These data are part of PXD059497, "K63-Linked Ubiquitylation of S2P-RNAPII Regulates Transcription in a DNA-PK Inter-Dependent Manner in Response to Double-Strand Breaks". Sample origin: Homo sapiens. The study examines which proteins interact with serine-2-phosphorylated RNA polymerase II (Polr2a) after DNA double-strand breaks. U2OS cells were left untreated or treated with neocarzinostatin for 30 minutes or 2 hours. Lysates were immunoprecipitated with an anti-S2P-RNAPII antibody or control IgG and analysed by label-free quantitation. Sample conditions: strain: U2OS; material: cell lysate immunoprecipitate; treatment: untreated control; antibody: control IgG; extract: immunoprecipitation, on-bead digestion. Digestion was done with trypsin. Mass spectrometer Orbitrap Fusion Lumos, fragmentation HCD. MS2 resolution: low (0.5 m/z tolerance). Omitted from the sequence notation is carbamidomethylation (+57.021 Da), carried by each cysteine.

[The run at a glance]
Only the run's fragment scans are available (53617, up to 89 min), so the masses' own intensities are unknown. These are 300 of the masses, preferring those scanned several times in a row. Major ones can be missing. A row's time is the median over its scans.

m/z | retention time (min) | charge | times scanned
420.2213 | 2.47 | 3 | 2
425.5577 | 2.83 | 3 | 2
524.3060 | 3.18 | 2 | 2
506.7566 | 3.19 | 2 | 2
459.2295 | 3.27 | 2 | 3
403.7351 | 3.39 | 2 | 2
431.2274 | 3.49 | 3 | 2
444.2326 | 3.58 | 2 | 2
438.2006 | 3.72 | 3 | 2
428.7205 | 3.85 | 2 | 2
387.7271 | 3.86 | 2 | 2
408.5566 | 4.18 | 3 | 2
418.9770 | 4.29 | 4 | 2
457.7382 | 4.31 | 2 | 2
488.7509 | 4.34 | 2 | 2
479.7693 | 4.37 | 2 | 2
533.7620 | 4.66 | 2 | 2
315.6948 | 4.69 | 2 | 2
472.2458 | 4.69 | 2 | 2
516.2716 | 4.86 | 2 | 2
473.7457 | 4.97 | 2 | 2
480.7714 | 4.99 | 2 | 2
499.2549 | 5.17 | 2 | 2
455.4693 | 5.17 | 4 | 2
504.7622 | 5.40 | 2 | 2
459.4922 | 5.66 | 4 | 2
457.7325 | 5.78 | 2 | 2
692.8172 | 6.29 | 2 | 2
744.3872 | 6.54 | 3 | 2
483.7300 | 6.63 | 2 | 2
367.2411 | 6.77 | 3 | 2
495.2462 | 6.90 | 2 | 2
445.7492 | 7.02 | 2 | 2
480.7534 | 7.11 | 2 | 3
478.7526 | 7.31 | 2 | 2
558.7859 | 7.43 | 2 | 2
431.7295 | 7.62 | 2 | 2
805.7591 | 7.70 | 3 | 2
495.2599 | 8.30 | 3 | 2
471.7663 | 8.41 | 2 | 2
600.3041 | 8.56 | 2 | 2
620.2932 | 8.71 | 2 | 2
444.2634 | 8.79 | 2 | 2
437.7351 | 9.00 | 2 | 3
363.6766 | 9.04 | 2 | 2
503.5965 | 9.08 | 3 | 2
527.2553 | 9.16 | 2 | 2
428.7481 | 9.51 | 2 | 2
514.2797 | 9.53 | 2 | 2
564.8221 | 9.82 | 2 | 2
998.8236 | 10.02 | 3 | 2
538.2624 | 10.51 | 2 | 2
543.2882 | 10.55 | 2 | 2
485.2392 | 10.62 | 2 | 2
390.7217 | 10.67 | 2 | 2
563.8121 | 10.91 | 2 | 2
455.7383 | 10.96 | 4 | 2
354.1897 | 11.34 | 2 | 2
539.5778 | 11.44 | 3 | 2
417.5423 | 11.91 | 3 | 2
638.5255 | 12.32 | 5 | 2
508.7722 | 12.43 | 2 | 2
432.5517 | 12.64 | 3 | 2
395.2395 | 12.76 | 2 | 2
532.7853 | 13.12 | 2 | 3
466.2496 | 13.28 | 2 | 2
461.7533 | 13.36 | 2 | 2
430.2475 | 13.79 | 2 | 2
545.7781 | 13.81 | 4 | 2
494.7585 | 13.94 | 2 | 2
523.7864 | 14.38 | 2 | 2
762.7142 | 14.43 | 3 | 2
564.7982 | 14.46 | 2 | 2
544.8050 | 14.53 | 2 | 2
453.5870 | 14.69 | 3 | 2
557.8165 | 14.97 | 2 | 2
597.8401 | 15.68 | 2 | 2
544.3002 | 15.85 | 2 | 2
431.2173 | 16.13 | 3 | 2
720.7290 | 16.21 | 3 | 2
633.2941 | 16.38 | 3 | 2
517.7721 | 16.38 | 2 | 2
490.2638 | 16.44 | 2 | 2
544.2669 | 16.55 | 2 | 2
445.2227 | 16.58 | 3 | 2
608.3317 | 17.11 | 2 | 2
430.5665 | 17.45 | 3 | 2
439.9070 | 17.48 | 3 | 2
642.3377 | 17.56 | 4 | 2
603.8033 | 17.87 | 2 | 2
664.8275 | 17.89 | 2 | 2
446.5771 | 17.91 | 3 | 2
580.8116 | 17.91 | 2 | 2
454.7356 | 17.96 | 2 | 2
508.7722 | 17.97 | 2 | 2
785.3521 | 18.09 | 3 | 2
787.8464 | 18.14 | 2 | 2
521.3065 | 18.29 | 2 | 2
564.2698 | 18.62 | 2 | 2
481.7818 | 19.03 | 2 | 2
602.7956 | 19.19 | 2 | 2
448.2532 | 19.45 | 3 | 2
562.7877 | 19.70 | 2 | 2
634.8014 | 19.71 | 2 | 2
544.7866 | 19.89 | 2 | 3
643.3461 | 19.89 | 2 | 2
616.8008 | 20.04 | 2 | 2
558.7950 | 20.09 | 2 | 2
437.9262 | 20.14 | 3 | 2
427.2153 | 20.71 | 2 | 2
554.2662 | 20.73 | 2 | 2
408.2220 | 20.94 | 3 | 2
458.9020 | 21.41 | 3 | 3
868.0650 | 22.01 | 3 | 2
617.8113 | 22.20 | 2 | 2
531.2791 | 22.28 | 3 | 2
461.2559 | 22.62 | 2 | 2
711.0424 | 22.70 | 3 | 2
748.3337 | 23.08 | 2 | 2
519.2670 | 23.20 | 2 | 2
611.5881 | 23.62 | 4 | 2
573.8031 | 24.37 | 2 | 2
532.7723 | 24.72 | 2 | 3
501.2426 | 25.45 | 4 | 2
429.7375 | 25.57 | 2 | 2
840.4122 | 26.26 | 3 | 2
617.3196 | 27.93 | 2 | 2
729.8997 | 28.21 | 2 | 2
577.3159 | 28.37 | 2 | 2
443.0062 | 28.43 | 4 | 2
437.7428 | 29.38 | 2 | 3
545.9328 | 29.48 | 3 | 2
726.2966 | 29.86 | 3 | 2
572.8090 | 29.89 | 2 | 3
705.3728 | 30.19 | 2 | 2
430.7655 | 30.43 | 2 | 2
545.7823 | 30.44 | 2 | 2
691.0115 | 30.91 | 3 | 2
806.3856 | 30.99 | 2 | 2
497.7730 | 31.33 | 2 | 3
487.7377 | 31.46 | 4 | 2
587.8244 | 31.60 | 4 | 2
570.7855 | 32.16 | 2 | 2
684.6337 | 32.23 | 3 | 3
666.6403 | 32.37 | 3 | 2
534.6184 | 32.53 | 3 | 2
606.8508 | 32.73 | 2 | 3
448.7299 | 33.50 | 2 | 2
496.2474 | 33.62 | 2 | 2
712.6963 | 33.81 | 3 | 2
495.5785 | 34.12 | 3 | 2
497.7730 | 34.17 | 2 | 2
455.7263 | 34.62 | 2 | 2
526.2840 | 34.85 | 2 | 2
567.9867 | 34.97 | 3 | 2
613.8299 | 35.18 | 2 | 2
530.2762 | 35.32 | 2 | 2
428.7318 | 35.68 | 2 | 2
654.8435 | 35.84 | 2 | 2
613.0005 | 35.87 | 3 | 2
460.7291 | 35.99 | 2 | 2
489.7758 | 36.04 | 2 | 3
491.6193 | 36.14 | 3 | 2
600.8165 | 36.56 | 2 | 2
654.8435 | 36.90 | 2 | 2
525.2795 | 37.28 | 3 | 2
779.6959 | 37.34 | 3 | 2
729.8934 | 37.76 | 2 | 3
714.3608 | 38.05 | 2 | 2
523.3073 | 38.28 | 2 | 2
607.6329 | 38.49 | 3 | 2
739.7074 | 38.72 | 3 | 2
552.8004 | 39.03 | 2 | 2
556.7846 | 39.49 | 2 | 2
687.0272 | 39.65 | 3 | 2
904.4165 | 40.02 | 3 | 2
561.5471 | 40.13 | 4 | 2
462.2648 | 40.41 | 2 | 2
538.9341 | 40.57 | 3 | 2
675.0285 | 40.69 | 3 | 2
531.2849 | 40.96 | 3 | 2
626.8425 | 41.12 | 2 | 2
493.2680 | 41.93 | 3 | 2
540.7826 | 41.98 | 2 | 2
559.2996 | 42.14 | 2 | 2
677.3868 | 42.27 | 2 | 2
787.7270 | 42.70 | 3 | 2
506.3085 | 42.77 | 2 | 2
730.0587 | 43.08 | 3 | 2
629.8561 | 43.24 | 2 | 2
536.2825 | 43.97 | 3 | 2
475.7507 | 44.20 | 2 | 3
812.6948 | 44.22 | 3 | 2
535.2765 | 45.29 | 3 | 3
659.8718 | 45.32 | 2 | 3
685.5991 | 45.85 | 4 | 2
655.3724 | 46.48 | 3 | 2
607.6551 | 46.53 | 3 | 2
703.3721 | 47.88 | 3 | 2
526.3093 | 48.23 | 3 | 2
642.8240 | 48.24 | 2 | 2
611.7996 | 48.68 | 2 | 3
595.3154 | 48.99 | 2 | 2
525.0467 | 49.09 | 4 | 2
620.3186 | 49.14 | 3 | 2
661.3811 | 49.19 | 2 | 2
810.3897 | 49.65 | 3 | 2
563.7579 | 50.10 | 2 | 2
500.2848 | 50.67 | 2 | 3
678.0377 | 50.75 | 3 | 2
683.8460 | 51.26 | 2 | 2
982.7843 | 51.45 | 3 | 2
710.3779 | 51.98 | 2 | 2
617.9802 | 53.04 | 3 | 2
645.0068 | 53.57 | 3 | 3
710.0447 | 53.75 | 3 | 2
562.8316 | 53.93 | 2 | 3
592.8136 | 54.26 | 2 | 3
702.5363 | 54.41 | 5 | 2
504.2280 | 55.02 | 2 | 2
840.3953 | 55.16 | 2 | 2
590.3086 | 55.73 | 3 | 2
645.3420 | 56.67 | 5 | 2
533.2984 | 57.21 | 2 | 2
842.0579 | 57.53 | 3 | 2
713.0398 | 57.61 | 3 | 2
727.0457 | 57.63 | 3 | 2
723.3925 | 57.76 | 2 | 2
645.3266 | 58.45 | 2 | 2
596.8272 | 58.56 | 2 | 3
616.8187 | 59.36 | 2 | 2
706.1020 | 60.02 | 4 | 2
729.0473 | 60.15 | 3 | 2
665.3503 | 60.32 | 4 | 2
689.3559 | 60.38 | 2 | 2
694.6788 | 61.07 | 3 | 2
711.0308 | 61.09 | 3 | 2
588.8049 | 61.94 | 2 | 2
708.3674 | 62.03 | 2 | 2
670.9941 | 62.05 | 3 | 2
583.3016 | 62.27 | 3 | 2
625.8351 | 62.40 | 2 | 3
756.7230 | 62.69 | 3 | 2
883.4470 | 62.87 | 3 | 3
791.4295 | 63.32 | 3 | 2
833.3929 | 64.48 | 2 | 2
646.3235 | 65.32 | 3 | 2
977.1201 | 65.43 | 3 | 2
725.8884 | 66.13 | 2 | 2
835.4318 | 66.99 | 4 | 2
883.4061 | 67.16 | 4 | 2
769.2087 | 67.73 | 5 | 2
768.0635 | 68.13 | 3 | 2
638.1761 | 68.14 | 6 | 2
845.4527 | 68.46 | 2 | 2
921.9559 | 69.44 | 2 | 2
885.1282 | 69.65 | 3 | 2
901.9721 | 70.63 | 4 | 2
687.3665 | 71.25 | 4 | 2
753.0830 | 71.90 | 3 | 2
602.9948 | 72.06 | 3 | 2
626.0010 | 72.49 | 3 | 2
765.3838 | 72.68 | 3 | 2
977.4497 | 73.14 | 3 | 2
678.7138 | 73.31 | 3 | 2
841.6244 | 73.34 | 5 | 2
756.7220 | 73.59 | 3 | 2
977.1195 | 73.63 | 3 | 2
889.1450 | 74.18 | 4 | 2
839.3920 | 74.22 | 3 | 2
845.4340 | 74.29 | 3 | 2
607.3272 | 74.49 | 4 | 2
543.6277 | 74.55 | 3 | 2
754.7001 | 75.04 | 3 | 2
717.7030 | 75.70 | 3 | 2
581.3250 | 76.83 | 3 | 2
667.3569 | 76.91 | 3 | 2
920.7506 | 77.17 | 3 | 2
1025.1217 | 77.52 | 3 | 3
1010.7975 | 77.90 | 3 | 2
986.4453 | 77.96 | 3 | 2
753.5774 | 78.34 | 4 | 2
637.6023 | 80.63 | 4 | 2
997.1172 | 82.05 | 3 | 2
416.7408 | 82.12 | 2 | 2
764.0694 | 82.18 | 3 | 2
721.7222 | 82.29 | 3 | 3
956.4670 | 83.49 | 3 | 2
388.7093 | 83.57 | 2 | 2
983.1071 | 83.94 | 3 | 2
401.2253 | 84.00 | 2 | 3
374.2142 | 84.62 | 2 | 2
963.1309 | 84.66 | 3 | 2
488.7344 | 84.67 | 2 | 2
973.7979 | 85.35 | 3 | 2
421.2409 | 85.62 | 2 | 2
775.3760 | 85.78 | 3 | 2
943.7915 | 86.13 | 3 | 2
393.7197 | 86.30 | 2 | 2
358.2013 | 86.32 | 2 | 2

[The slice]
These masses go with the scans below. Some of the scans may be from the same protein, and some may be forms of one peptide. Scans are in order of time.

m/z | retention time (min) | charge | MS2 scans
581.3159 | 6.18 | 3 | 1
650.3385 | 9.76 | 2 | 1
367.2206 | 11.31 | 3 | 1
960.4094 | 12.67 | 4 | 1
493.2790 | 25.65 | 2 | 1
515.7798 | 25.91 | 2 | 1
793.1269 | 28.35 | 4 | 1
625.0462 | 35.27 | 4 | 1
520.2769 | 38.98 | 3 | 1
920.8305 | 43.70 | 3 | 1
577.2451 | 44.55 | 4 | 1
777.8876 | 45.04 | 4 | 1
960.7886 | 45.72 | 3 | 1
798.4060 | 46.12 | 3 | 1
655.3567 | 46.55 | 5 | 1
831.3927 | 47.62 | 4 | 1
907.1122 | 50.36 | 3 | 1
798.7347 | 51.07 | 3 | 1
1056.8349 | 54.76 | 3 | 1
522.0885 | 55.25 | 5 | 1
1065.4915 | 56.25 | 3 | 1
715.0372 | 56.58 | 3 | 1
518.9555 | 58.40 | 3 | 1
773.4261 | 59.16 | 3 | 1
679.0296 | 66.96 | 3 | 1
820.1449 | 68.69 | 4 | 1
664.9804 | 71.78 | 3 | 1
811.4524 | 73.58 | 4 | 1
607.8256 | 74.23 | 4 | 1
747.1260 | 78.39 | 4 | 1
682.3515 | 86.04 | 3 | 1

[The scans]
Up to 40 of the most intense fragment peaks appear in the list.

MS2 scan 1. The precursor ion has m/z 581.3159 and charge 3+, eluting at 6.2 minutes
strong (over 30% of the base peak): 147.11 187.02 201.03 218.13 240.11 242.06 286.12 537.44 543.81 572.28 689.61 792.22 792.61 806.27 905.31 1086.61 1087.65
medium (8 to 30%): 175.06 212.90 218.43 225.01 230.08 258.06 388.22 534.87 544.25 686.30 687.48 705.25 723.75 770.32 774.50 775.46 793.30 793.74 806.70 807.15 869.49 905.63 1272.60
ID: IQEVGEPSKEEKAVAK
Confidence in the match: confident, 99%
Next best: none
Source protein: Translocation protein SEC62 (SEC62, Q99442)
Ion assignments: 543.81 = y10++, 1086.61 = y10, 242.06 = b2, 1087.65 = y10 13C, 218.13 = y2, 147.11 = y1, 534.87 = y10-H2O++, 774.50 = y7, 1272.60 = y12, 686.30 = y13++, 388.22 = y4, 225.01 = b2-NH3

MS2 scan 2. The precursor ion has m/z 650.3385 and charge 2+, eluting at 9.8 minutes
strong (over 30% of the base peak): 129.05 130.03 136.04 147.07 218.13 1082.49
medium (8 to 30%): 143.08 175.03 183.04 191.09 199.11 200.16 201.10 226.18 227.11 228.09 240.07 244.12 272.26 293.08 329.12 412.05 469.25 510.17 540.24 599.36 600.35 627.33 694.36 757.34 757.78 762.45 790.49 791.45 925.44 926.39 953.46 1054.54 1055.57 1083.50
ID: ARALQSYYEAK
Confidence in the match: confident, 99%
Next best: none
Source protein: U3 small nucleolar RNA-associated protein 14 homolog A (UTP14A, Q9BVJ6) (or a close relative)
Ion assignments: 129.05 = y1-H2O, 136.04 = imm(Y), 218.13 = y2, 147.07 = y1, 1082.49 = b9, 790.49 = b7, 627.33 = b6, 1054.54 = y9-H2O or a9, 953.46 = b8, 762.45 = a7, 1083.50 = b9 13C, 925.44 = a8, 329.12 = y3-H2O, 791.45 = b7 13C, 599.36 = a6, 228.09 = b2, 540.24 = b5, 510.17 = y4

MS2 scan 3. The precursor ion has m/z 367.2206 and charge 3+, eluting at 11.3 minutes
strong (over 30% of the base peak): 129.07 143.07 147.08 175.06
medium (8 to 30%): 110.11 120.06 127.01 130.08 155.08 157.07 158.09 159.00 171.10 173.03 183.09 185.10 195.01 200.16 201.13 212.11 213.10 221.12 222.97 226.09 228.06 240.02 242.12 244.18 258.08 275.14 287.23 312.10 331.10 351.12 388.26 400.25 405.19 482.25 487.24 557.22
ID: KQGIVKSDPK
Confidence in the match: likely, 65%
Next best: none of these, unlikely, 35%
Source protein: ADP-ribosylation factor-binding protein GGA1 (GGA1, Q9UJY5), if the peptide is right
Ion assignments: 129.07 = y1-H2O or b2++, 147.08 = y1, 244.18 = y2

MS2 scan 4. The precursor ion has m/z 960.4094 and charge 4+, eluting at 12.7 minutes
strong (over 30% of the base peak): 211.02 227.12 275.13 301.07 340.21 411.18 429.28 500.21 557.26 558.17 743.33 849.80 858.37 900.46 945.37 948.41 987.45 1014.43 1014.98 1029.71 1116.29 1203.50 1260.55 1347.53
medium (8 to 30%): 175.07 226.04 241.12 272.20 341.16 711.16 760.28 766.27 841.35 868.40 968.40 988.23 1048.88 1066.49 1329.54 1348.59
ID: unknown

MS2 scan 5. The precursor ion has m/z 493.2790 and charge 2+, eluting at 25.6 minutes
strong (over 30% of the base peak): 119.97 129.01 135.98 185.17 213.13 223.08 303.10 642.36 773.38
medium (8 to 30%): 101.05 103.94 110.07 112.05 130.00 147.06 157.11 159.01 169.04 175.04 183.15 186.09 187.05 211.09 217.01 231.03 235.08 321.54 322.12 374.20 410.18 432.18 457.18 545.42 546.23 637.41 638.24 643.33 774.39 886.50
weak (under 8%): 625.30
ID: VIMPLEQR
Confidence in the match: confident, 99%
Next best: none
Source protein: Melanoma-associated antigen 11 (MAGEA11, P43364)
Ion assignments: 185.17 = a2, 642.36 = y5, 213.13 = b2, 303.10 = y2, 773.38 = y6, 175.04 = y1, 103.94 = imm(M), 643.33 = y5 13C, 545.42 = y4, 774.39 = y6 13C, 157.11 = y1-H2O, 432.18 = y3, 546.23 = y4 13C, 886.50 = y7, 625.30 = y5-NH3

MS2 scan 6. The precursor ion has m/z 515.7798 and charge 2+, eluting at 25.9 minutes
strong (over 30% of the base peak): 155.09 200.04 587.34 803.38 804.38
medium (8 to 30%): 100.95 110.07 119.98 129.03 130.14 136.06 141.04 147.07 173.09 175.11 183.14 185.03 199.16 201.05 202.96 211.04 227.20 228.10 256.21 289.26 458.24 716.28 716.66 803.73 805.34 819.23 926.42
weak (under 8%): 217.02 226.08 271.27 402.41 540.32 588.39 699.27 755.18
ID: NLSKPSDAAK
Confidence in the match: confident, 98%
Next best: none
Source protein: Serine/threonine-protein kinase LATS1 (LATS1, O95835)
Ion assignments: 200.04 = a2, 803.38 = y8, 228.10 = b2, 129.03 = y1-H2O, 211.04 = b2-NH3, 147.07 = y1, 716.28 = y7, 289.26 = y3, 402.41 = y8++, 540.32 = b5, 699.27 = y7-NH3

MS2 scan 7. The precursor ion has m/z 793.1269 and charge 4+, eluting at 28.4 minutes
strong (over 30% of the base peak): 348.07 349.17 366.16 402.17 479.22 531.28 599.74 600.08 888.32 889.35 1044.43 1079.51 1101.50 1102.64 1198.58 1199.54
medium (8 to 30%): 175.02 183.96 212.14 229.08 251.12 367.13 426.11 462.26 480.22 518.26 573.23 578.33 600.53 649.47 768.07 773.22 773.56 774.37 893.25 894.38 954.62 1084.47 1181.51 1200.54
ID: NNHIVAEDPSKGFGKDDFPGGVDNQELNR
Confidence in the match: confident, 99%
Next best: none
Source protein: Chromodomain-helicase-DNA-binding protein 7 (CHD7, Q9P2D1)
Ion assignments: 366.16 = b3, 1101.50 = y10, 1198.58 = y11, 479.22 = b4, 888.32 = y7, 1199.54 = y11 13C, 1102.64 = y10 13C, 1044.43 = y9, 599.74 = y11++, 402.17 = y3, 531.28 = y4, 348.07 = b3-H2O, 889.35 = y7 13C, 462.26 = b4-NH3, 367.13 = b3 13C, 773.56 = y6, 893.25 = b8, 175.02 = y1, 1181.51 = y11-NH3, 578.33 = b5, 480.22 = b4 13C, 1084.47 = y10-NH3, 183.96 = b3++, 229.08 = b2, 954.62 = y17++

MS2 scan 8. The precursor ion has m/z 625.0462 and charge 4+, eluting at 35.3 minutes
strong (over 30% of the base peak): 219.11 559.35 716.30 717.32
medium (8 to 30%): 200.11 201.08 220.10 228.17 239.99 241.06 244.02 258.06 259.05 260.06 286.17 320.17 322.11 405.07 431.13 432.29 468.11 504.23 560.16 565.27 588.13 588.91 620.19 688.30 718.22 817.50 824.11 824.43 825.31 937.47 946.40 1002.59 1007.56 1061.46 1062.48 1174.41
ID: MQAHIQDLEEQLDEEEGARQK
Confidence in the match: confident, 99%
Next best: none
Source protein: Myosin-10 (MYH10, P35580)
Ion assignments: 717.32 = y18-H2O+++ or y18-NH3+++, 716.30 = y12++, 559.35 = y5, 588.13 = y10++, 824.43 = b7, 468.11 = b4, 1061.46 = y9, 688.30 = y6, 258.06 = y2-NH3, 946.40 = y8, 431.13 = y3, 825.31 = b7 13C, 1062.48 = y9 13C, 1174.41 = y10, 560.16 = y5 13C, 260.06 = b2, 937.47 = b8, 817.50 = y7

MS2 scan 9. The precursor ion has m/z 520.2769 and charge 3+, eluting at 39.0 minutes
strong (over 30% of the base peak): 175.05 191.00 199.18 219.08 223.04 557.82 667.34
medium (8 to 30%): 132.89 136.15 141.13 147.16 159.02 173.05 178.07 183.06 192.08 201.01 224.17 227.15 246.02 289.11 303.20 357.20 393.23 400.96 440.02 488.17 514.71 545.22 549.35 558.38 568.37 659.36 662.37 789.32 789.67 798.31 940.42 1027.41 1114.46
ID: AFLLSSCLVQHQR
Confidence in the match: confident, 99%
Next best: none
Source protein: Zinc finger and SCAN domain-containing protein 31 (ZSCAN31, Q96LW9)
Ion assignments: 191.00 = a2, 175.05 = y1, 219.08 = b2, 557.82 = y9++, 667.34 = y5, 201.01 = b2-H2O, 568.37 = y4, 940.42 = y7, 1114.46 = y9, 303.20 = y2, 1027.41 = y8

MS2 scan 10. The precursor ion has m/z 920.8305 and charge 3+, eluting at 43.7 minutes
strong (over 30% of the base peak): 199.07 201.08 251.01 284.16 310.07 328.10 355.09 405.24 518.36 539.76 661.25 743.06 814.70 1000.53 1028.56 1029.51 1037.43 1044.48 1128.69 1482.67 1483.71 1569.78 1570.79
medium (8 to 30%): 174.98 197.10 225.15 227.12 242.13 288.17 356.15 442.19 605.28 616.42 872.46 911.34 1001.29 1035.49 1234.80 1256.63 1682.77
ID: KLISTMPGIHLSPEQQQQQLQSLR
Confidence in the match: confident, 99%
Next best: none
Source protein: Mediator of RNA polymerase II transcription subunit 9 (MED9, Q9NWA0)
Ion assignments: 1482.67 = y12, 1483.71 = y12 13C, 1569.78 = y13, 1044.48 = y18++, 355.09 = b3, 539.76 = b10++, 1000.53 = y8, 1128.69 = y9, 616.42 = y5, 1035.49 = y18-NH3++ or y18-H2O++, 225.15 = b2-NH3, 242.13 = b2, 872.46 = y7, 1682.77 = y14, 174.98 = y1, 1256.63 = y10, 288.17 = y2, 442.19 = b4

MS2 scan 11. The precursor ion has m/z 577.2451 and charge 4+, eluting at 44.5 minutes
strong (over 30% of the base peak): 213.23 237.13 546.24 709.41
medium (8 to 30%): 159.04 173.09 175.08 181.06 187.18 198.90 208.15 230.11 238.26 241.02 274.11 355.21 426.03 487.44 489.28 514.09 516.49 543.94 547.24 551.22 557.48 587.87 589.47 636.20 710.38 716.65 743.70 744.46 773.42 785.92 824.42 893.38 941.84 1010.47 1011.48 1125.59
ID: TYCPDWDDKDWDYGKWR
Confidence in the match: confident, 99%
Next best: none
Source protein: Dual specificity protein kinase CLK1 (CLK1, P49759)
Ion assignments: 237.13 = a2, 709.41 = y5, 546.24 = y4, 213.23 = b3++, 893.38 = y13++, 824.42 = y6, 710.38 = y5 13C, 175.08 = y1, 355.21 = y5++, 159.04 = imm(W), 547.24 = y4 13C, 1010.47 = y7, 941.84 = y14++, 557.48 = y12+++, 181.06 = y2++, 1125.59 = y8, 489.28 = y3

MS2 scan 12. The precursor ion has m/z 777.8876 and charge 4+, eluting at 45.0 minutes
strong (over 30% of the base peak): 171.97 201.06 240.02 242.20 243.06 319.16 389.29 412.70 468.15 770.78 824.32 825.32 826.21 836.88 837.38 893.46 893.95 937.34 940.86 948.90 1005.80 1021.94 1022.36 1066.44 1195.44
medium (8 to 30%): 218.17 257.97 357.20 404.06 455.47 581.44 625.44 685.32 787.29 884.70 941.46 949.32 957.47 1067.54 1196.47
Against scan 8, this peptide measures about 611.37 Da heavier. Recurring here: that scan's b4, b7 and b8. Moved by the same mass, divided by the ion's charge: scan 8's y10++ to 893.46 (y15++ here), y12++ to 1021.94 (y17++ here).
ID: MQAHIQDLEEQLDEEEGARQKLQLEK
Confidence in the match: probable, 90%
Next best: none
Source protein: Myosin-10 (MYH10, P35580)
Ion assignments: 824.32 = b7, 893.46 = y15++, 837.38 = y14++, 1066.44 = b9, 937.34 = b8, 412.70 = b7++, 825.32 = b7 13C, 468.15 = b4, 1021.94 = y17++, 1195.44 = b10, 389.29 = y3, 1067.54 = b9 13C, 957.47 = y16++, 581.44 = b5, 884.70 = y15-H2O++, 1196.47 = b10 13C

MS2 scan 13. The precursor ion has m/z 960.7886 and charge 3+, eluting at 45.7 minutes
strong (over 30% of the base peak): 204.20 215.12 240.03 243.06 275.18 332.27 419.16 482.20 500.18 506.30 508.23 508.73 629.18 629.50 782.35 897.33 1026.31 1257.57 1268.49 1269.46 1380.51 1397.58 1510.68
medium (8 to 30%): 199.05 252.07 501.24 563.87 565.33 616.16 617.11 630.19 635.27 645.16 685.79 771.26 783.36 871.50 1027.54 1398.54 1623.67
ID: LEKEIETYHNLLEGGQEDFESSGAGK
Confidence in the match: confident, 99%
Next best: none
Source protein: Keratin, type I cytoskeletal 9 (KRT9, P35527) (or a close relative), a common contaminant
Ion assignments: 215.12 = a2, 1268.49 = y13, 506.30 = y6, 782.35 = y8, 332.27 = y4, 500.18 = b4, 243.06 = b2, 897.33 = y9, 1397.58 = y14, 629.18 = b10++, 419.16 = y5, 1269.46 = y13 13C, 1026.31 = y10, 275.18 = y3, 1510.68 = y15, 204.20 = y2, 482.20 = b4-H2O, 1257.57 = b10, 783.36 = y8 13C, 501.24 = b4 13C, 635.27 = y7, 685.79 = b11++, 1398.54 = y14 13C, 1623.67 = y16

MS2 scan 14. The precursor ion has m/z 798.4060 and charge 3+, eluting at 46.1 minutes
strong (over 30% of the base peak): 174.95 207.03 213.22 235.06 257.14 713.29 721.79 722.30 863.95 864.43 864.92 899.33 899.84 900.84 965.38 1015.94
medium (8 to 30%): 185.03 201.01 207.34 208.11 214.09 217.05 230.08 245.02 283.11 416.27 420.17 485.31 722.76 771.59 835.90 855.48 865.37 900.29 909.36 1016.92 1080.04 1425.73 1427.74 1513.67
ID: AYETMAGAGVPFSANGRPLASGIR
Confidence in the match: probable, 90%
Next best: none
Source protein: Metastasis-associated protein MTA2 (MTA2, O94776)
Ion assignments: 899.33 = y19++, 864.43 = y18++, 722.30 = y14++, 1015.94 = y21++ or b21-H2O++, 713.29 = y7, 207.03 = a2, 965.38 = y20++, 174.95 = y1, 235.06 = b2, 1080.04 = y22++, 835.90 = y17++, 909.36 = y9-NH3, 1425.73 = y14-NH3, 217.05 = b2-H2O or y4++, 771.59 = y15++, 485.31 = y5-H2O

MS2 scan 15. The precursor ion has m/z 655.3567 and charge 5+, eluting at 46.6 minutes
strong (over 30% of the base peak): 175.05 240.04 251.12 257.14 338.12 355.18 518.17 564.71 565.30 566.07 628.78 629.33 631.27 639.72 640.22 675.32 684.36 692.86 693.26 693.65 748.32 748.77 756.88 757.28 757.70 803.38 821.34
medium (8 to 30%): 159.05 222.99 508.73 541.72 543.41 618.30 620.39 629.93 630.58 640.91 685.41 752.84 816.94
ID: KLISTMPGIHLSPEQQQQQLQSLREQVR
Confidence in the match: probable, 90%
Next best: none
Source protein: Mediator of RNA polymerase II transcription subunit 9 (MED9, Q9NWA0)
Ion assignments: 355.18 = b3, 175.05 = y1, 752.84 = b14++, 543.41 = b5, 816.94 = b15++, 508.73 = y8++, 630.58 = b17+++

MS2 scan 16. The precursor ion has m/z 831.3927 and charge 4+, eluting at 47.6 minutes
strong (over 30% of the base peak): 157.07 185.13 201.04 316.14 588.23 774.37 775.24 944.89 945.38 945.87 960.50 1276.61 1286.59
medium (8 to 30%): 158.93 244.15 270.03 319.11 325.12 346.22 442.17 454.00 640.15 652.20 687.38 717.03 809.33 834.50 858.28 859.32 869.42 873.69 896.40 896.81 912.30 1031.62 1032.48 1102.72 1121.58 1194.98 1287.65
ID: KVPVQEIDDDFFPSSGEEAEAASVGEGGGGGRK picked at isotope +1
Confidence in the match: confident, 99%
Next best: none
Source protein: DNA excision repair protein ERCC-6 (ERCC6, Q03468)
Ion assignments: 945.38 = y21++, 774.37 = y9, 960.50 = y11, 588.23 = y7, 1286.59 = b11, 1287.65 = b11 13C, 1032.48 = y31+++, 1031.62 = y12, 1121.58 = b10-H2O, 873.69 = y10, 896.81 = y20++, 652.20 = y15++, 1102.72 = y13, 325.12 = b3, 809.33 = y18++ or b14++

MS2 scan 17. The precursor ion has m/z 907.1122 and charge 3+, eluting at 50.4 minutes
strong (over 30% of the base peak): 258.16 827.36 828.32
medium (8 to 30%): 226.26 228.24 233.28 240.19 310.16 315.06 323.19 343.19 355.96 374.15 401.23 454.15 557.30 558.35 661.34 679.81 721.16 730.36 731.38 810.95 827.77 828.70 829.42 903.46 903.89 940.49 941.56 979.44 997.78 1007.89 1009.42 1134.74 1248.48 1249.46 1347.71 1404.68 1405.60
ID: SGLLGQMNNPSTN(+0.98)GVNGHLPGDALAAGR
Confidence in the match: possible, 50%
Next best: SGLLGQMNNPSTNGVN(+0.98)GHLPGDALAAGR, unlikely, 25%; SGLLGQ(+0.98)MNNPSTNGVNGHLPGDALAAGR, unlikely, 5%; none of these, unlikely, 20%
Source protein: Mediator of RNA polymerase II transcription subunit 4 (MED4, Q9NPJ6)
Ion assignments (top candidate): 827.36 = y9, 258.16 = b3, 558.35 = y6, 940.49 = y10, 343.19 = a4, 374.15 = y4, 730.36 = y8, 941.56 = y10 13C, 240.19 = b3-H2O, 1347.71 = y14, 810.95 = y17++, 1248.48 = y13, 1404.68 = y15

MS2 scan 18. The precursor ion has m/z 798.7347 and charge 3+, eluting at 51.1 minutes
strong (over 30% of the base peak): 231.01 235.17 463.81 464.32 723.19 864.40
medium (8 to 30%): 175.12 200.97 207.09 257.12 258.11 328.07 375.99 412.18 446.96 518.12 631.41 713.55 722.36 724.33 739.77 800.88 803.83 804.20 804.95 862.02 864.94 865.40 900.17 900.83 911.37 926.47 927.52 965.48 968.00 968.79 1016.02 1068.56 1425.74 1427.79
ID: AYETMAGAGVPFSAN(+0.98)GRPLASGIR
Confidence in the match: possible, 40%
Next best: none of these, possible, 60%
Source protein: Metastasis-associated protein MTA2 (MTA2, O94776), if the peptide is right
Ion assignments: 463.81 = y9++, 864.40 = y18++, 235.17 = b2, 722.36 = y14++, 900.17 = y19++, 207.09 = a2, 965.48 = y20++, 175.12 = y1, 1016.02 = y21++, 713.55 = y7, 800.88 = y16++, 926.47 = y9, 1425.74 = y14-H2O

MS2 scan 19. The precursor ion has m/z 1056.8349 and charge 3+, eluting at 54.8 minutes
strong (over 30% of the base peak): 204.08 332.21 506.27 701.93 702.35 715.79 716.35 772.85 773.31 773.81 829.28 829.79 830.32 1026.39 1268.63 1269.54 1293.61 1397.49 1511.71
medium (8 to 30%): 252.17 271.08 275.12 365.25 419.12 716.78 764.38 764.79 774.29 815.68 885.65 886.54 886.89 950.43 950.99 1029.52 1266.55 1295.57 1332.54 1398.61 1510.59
ID: MRLEKEIETYHNLLEGGQEDFESSGAGK picked at isotope +1
Confidence in the match: possible, 60%
Next best: MRLEKEIETYHN(+0.98)LLEGGQEDFESSGAGK, unlikely, 25%; none of these, unlikely, 15%
Source protein: Keratin, type I cytoskeletal 9 (KRT9, P35527) (or a close relative), a common contaminant
Ion assignments (top candidate): 772.85 = b12++, 829.79 = b13++, 1268.63 = y13, 332.21 = y4, 716.35 = b11++, 1293.61 = b10, 506.27 = y6, 204.08 = y2, 1269.54 = y13 13C, 1397.49 = y14, 1026.39 = y10, 1029.52 = b8, 950.43 = b15++, 1398.61 = y14 13C, 764.38 = y8-H2O, 275.12 = y3, 1510.59 = y15, 271.08 = b2-NH3, 419.12 = y5

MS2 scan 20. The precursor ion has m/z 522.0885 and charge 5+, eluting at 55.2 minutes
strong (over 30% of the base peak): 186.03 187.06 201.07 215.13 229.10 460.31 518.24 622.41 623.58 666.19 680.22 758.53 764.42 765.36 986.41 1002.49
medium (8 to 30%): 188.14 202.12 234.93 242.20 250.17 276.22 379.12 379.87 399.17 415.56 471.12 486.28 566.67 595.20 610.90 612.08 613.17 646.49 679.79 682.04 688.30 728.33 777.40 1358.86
ID: VEGIVHPTTAEIDLKEDIGKALEK picked at isotope +1
Confidence in the match: probable, 90%
Next best: none
Source protein: Core histone macro-H2A.2 (MACROH2A2, Q9P0M6)
Ion assignments: 201.07 = a2, 622.41 = y11++, 680.22 = y12++, 229.10 = b2, 1002.49 = y9, 518.24 = precursor-H2O^5, 986.41 = y18++, 460.31 = y4, 758.53 = y7, 399.17 = b4, 379.87 = y7++, 777.40 = b22+++, 682.04 = b13++, 276.22 = y2, 1358.86 = y12

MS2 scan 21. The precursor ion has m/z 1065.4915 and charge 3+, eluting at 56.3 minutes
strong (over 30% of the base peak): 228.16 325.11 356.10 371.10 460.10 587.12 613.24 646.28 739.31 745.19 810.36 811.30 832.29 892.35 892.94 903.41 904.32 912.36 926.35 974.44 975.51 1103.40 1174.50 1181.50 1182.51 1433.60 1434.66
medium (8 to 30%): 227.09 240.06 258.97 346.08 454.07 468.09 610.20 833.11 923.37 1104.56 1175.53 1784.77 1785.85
ID: KVPVQEIDDDFFPSSGEEAEAASVGEGGGGGR picked at isotope +1
Confidence in the match: probable, 90%
Next best: none
Source protein: DNA excision repair protein ERCC-6 (ERCC6, Q03468)
Ion assignments: 974.44 = y12, 832.29 = y10, 646.28 = y8, 1174.50 = y14, 975.51 = y12 13C, 903.41 = y11, 1103.40 = y13, 1433.60 = b12, 460.10 = y6, 1181.50 = b22++, 228.16 = b2, 745.19 = y17++ or y9, 325.11 = b3, 833.11 = y10 13C, 1175.53 = y14 13C, 1104.56 = y13 13C, 346.08 = y4

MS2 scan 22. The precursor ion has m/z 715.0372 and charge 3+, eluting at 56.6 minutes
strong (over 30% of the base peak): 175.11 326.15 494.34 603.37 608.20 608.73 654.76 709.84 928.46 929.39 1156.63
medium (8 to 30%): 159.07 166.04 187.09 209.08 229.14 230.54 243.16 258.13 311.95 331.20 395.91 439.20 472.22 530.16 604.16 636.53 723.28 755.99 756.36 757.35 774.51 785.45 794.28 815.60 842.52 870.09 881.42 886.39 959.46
ID: RMLAMPIDLDTLSPEERR
Confidence in the match: probable, 90%
Next best: none
Source protein: Large ribosomal subunit protein mL55 (MRPL55, Q7Z7F7)
Ion assignments: 494.34 = y8++, 928.46 = b8 or y16++, 603.37 = b5, 608.20 = y10++, 175.11 = y1, 1156.63 = b10, 166.04 = y2++, 756.36 = y6-NH3, 230.54 = y3++, 886.39 = y7, 331.20 = y2, 842.52 = b15++, 785.45 = a7, 472.22 = b4

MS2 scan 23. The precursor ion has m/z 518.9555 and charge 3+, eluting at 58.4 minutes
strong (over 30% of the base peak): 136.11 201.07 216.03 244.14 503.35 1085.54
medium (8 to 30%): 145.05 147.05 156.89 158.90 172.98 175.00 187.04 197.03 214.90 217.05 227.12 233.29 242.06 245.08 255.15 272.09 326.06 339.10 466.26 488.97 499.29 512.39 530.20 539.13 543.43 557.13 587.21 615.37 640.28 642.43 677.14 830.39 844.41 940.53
ID: EDALNLSVPRQRR picked at isotope +1
Confidence in the match: possible, 45%
Next best: none of these, possible, 55%
Source protein: Chromodomain-helicase-DNA-binding protein 7 (CHD7, Q9P2D1), if the peptide is right
Ion assignments: 543.43 = b5, 615.37 = y4, 175.00 = y1, 227.12 = b2-H2O

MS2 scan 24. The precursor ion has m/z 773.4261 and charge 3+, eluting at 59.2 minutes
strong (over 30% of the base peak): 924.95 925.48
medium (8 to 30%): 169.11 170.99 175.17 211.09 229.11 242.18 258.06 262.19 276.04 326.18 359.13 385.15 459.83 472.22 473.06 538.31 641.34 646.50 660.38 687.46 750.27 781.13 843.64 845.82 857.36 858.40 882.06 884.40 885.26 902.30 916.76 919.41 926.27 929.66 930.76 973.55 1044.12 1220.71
ID: KLEGSINDIKSDVCISSLVLK
Confidence in the match: probable, 90%
Next best: none
Source protein: Microcephalin (MCPH1, Q8NEM0)
Ion assignments: 258.06 = b5++, 472.22 = y4, 646.50 = y6, 857.36 = b8, 919.41 = y8, 902.30 = y16++ or y8-NH3, 242.18 = b2, 845.82 = y15++, 1220.71 = y11, 473.06 = y4 13C, 359.13 = y3

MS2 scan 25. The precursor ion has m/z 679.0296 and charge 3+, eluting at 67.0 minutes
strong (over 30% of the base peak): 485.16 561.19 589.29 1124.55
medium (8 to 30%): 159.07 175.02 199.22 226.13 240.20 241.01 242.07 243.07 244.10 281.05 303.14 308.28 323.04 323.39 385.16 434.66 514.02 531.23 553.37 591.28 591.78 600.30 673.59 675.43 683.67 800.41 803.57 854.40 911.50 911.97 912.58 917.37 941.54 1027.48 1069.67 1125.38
ID: DRVFAPPKPSNILDYFR
Confidence in the match: probable, 90%
Next best: none
Source protein: ATPase family AAA domain-containing protein 5 (ATAD5, Q96QE3)
Ion assignments: 589.29 = b5, 1124.55 = y9, 485.16 = y3, 1027.48 = y8, 911.50 = b8, 175.02 = y1, 675.43 = y11++, 243.07 = y3++, 600.30 = y4, 1125.38 = y9 13C

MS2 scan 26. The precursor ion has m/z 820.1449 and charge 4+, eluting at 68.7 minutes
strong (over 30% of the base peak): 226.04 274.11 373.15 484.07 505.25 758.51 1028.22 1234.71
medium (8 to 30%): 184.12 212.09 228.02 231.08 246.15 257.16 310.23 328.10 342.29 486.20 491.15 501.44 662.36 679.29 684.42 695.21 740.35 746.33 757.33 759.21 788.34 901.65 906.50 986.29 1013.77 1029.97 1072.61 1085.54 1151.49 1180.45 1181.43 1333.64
ID: LCVLLDVYLETESHDDSVEGPKEFPQEK picked at isotope +1
Confidence in the match: possible, 60%
Next best: none of these, possible, 40%
Source protein: THO complex subunit 5 (THOC5, Q13769), if the peptide is right
Ion assignments: 274.11 = b2, 373.15 = b3, 501.44 = y4, 1151.49 = y20++, 1029.97 = y18++, 246.15 = a2, 486.20 = b4, 1085.54 = y19-H2O++

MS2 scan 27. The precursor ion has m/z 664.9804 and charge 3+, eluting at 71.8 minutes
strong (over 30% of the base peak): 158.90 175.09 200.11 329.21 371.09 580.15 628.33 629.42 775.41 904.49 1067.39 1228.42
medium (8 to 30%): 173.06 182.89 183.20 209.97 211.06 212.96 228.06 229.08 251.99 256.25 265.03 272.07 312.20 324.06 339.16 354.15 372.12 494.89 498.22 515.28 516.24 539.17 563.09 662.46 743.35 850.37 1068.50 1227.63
ID: QVPGTDPACYEFLWGPR
Confidence in the match: confident, 99%
Next best: none
Source protein: Melanoma-associated antigen 11 (MAGEA11, P43364)
Ion assignments: 329.21 = y3, 200.11 = a2, 158.90 = imm(W), 904.49 = y7, 775.41 = y6, 175.09 = y1, 1067.39 = y8, 580.15 = b6-H2O, 628.33 = y5, 272.07 = y2, 228.06 = b2, 515.28 = y4, 312.20 = y3-NH3, 1068.50 = y8 13C, 211.06 = b2-NH3, 498.22 = y4-NH3, 1227.63 = y9, 354.15 = a4

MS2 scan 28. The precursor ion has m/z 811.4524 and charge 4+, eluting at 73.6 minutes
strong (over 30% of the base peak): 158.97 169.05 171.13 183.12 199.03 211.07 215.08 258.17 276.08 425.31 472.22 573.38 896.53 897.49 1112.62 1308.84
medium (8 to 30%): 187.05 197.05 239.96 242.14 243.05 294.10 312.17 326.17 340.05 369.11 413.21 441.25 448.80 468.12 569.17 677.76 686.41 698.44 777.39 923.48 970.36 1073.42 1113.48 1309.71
ID: TPLEQEIFNLLHKNKQPVTDPLLTPVEK picked at isotope +1
Confidence in the match: probable, 90%
Next best: none
Source protein: U3 small nucleolar RNA-associated protein 14 homolog A (UTP14A, Q9BVJ6)
Ion assignments: 896.53 = y8, 472.22 = y4, 199.03 = b2, 276.08 = y2, 171.13 = a2, 573.38 = y5, 1112.62 = y10, 1308.84 = y12, 897.49 = y8 13C, 698.44 = b6, 294.10 = b3-H2O, 441.25 = b4, 448.80 = y8++, 686.41 = y6, 1113.48 = y10 13C, 312.17 = b3, 677.76 = b17+++, 1309.71 = y12 13C, 569.17 = b5, 413.21 = a4

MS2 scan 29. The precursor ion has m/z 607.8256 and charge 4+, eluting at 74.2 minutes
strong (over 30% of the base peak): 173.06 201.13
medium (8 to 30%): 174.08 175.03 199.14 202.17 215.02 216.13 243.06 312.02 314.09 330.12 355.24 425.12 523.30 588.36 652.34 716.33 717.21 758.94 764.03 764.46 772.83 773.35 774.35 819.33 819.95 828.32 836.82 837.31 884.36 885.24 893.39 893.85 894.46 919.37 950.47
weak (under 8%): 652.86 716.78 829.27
ID: SLEAEILQLQEELASSERARR
Confidence in the match: confident, 99%
Next best: none
Source protein: Myosin-10 (MYH10, P35580)
Ion assignments: 173.06 = a2, 201.13 = b2, 652.34 = y11++, 773.35 = y13++, 330.12 = b3, 175.03 = y1, 950.47 = y16++, 893.85 = y15++, 716.33 = y12++, 312.02 = b3-H2O, 836.82 = y14++, 523.30 = y9++, 884.36 = b8, 764.03 = y13-H2O++, 314.09 = y2-NH3

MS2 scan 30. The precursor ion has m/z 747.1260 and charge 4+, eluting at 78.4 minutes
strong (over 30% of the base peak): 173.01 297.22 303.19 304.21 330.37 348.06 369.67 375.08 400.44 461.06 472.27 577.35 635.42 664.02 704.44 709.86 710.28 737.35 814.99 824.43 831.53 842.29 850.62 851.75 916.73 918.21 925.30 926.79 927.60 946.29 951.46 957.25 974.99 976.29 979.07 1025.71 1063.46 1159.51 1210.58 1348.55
ID: ASQLVDVEKEYRSVLDDLTSCTTSLR
Confidence in the match: probable, 90%
Next best: none
Source protein: DNA excision repair protein ERCC-6 (ERCC6, Q03468)
Ion assignments: 824.43 = y7, 737.35 = y6, 842.29 = b8, 925.30 = y8, 577.35 = y5, 375.08 = y3, 709.86 = b12++, 974.99 = b17++

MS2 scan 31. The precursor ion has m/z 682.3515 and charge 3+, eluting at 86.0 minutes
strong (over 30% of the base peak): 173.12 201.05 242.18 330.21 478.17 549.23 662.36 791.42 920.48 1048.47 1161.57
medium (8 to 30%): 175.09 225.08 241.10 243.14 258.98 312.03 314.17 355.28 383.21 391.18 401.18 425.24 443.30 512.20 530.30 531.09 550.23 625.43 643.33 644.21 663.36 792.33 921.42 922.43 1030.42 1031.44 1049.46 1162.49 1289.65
Against scan 29, this peptide measures about 383.24 Da lighter. Shared peaks include scan 29's b2, b3 and y1.
ID: SLEAEILQLQEELASSER
Confidence in the match: confident, 99%
Next best: none
Source protein: Myosin-10 (MYH10, P35580)
Ion assignments: 173.12 = a2, 549.23 = y5, 201.05 = b2, 920.48 = y8, 478.17 = y4, 662.36 = y6, 1048.47 = y9, 330.21 = b3, 791.42 = y7, 1161.57 = y10, 175.09 = y1, 921.42 = y8 13C, 530.30 = b5, 550.23 = y5 13C, 1031.44 = y9-NH3, 643.33 = b6, 512.20 = b5-H2O, 401.18 = b4, 792.33 = y7 13C, 1049.46 = y9 13C, 1289.65 = y11, 1162.49 = y10 13C, 391.18 = y3, 383.21 = b4-H2O, 663.36 = y6 13C

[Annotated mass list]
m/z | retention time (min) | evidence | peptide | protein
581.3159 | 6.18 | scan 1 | IQEVGEPSKEEKAVAK | SEC62
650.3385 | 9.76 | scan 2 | ARALQSYYEAK | UTP14A (or a close relative)
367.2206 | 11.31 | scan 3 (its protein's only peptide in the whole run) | KQGIVKSDPK (uncertain) | GGA1, if the peptide is right (rests on one peptide)
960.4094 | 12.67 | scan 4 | unknown | -
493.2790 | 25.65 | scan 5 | VIMPLEQR | MAGEA11
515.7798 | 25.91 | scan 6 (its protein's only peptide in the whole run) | NLSKPSDAAK | LATS1 (rests on one peptide)
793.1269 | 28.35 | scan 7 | NNHIVAEDPSKGFGKDDFPGGVDNQELNR | CHD7
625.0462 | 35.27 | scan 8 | MQAHIQDLEEQLDEEEGARQK | MYH10
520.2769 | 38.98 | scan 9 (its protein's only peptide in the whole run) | AFLLSSCLVQHQR | ZSCAN31 (rests on one peptide)
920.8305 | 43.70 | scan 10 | KLISTMPGIHLSPEQQQQQLQSLR | MED9
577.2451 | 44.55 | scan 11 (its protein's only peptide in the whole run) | TYCPDWDDKDWDYGKWR | CLK1 (rests on one peptide)
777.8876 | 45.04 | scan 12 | MQAHIQDLEEQLDEEEGARQKLQLEK | MYH10
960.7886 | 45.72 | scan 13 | LEKEIETYHNLLEGGQEDFESSGAGK | KRT9 (or a close relative), a contaminant
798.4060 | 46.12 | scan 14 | AYETMAGAGVPFSANGRPLASGIR | MTA2
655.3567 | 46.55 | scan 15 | KLISTMPGIHLSPEQQQQQLQSLREQVR | MED9
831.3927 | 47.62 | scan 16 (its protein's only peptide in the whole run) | KVPVQEIDDDFFPSSGEEAEAASVGEGGGGGRK picked at isotope +1 | ERCC6 (rests on one peptide)
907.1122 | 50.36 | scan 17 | SGLLGQMNNPSTN(+0.98)GVNGHLPGDALAAGR (site uncertain) | MED4
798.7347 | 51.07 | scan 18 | AYETMAGAGVPFSAN(+0.98)GRPLASGIR (only a guess) | MTA2, if the peptide is right
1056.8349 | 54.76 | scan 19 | MRLEKEIETYHNLLEGGQEDFESSGAGK picked at isotope +1 (modification uncertain) | KRT9 (or a close relative), a contaminant
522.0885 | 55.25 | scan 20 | VEGIVHPTTAEIDLKEDIGKALEK picked at isotope +1 | MACROH2A2
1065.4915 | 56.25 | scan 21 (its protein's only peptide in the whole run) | KVPVQEIDDDFFPSSGEEAEAASVGEGGGGGR picked at isotope +1 | ERCC6 (rests on one peptide)
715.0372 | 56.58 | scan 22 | RMLAMPIDLDTLSPEERR | MRPL55
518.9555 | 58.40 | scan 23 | EDALNLSVPRQRR picked at isotope +1 (only a guess) | CHD7, if the peptide is right
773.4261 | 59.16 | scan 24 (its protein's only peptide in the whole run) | KLEGSINDIKSDVCISSLVLK | MCPH1 (rests on one peptide)
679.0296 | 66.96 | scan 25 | DRVFAPPKPSNILDYFR | ATAD5
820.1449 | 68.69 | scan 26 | LCVLLDVYLETESHDDSVEGPKEFPQEK picked at isotope +1 (uncertain) | THOC5, if the peptide is right
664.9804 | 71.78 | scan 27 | QVPGTDPACYEFLWGPR | MAGEA11
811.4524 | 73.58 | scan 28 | TPLEQEIFNLLHKNKQPVTDPLLTPVEK picked at isotope +1 | UTP14A
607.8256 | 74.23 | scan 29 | SLEAEILQLQEELASSERARR | MYH10
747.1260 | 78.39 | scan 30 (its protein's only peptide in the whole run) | ASQLVDVEKEYRSVLDDLTSCTTSLR | ERCC6 (rests on one peptide)
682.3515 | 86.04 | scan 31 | SLEAEILQLQEELASSER | MYH10

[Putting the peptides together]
- Scans 2 and 28: 2 peptides of U3 small nucleolar RNA-associated protein 14 homolog A (UTP14A, Q9BVJ6). These scans cover residues 182-209 and 230-240 of its 771 residues. 1 of the peptides could also come from a close relative.
- Scans 5 and 27: 2 peptides of Melanoma-associated antigen 11 (MAGEA11, P43364). These scans cover residues 109-116 and 373-389 of its 429 residues.
- Scans 8, 12, 29 and 31: 4 peptides of Myosin-10 (MYH10, P35580). These scans cover residues 948-973 and 1684-1704 of its 1976 residues.
- Scans 10 and 15: 2 peptides of Mediator of RNA polymerase II transcription subunit 9 (MED9, Q9NWA0). These scans cover residues 99-126 of its 146 residues.
- Scans 13 and 19: 2 peptides of Keratin, type I cytoskeletal 9 (KRT9, P35527), a common contaminant. These scans cover residues 445-472 of its 623 residues.
- Scans 16, 21 and 30: 3 peptides of DNA excision repair protein ERCC-6 (ERCC6, Q03468). These scans cover residues 123-148 and 416-448 of its 1493 residues.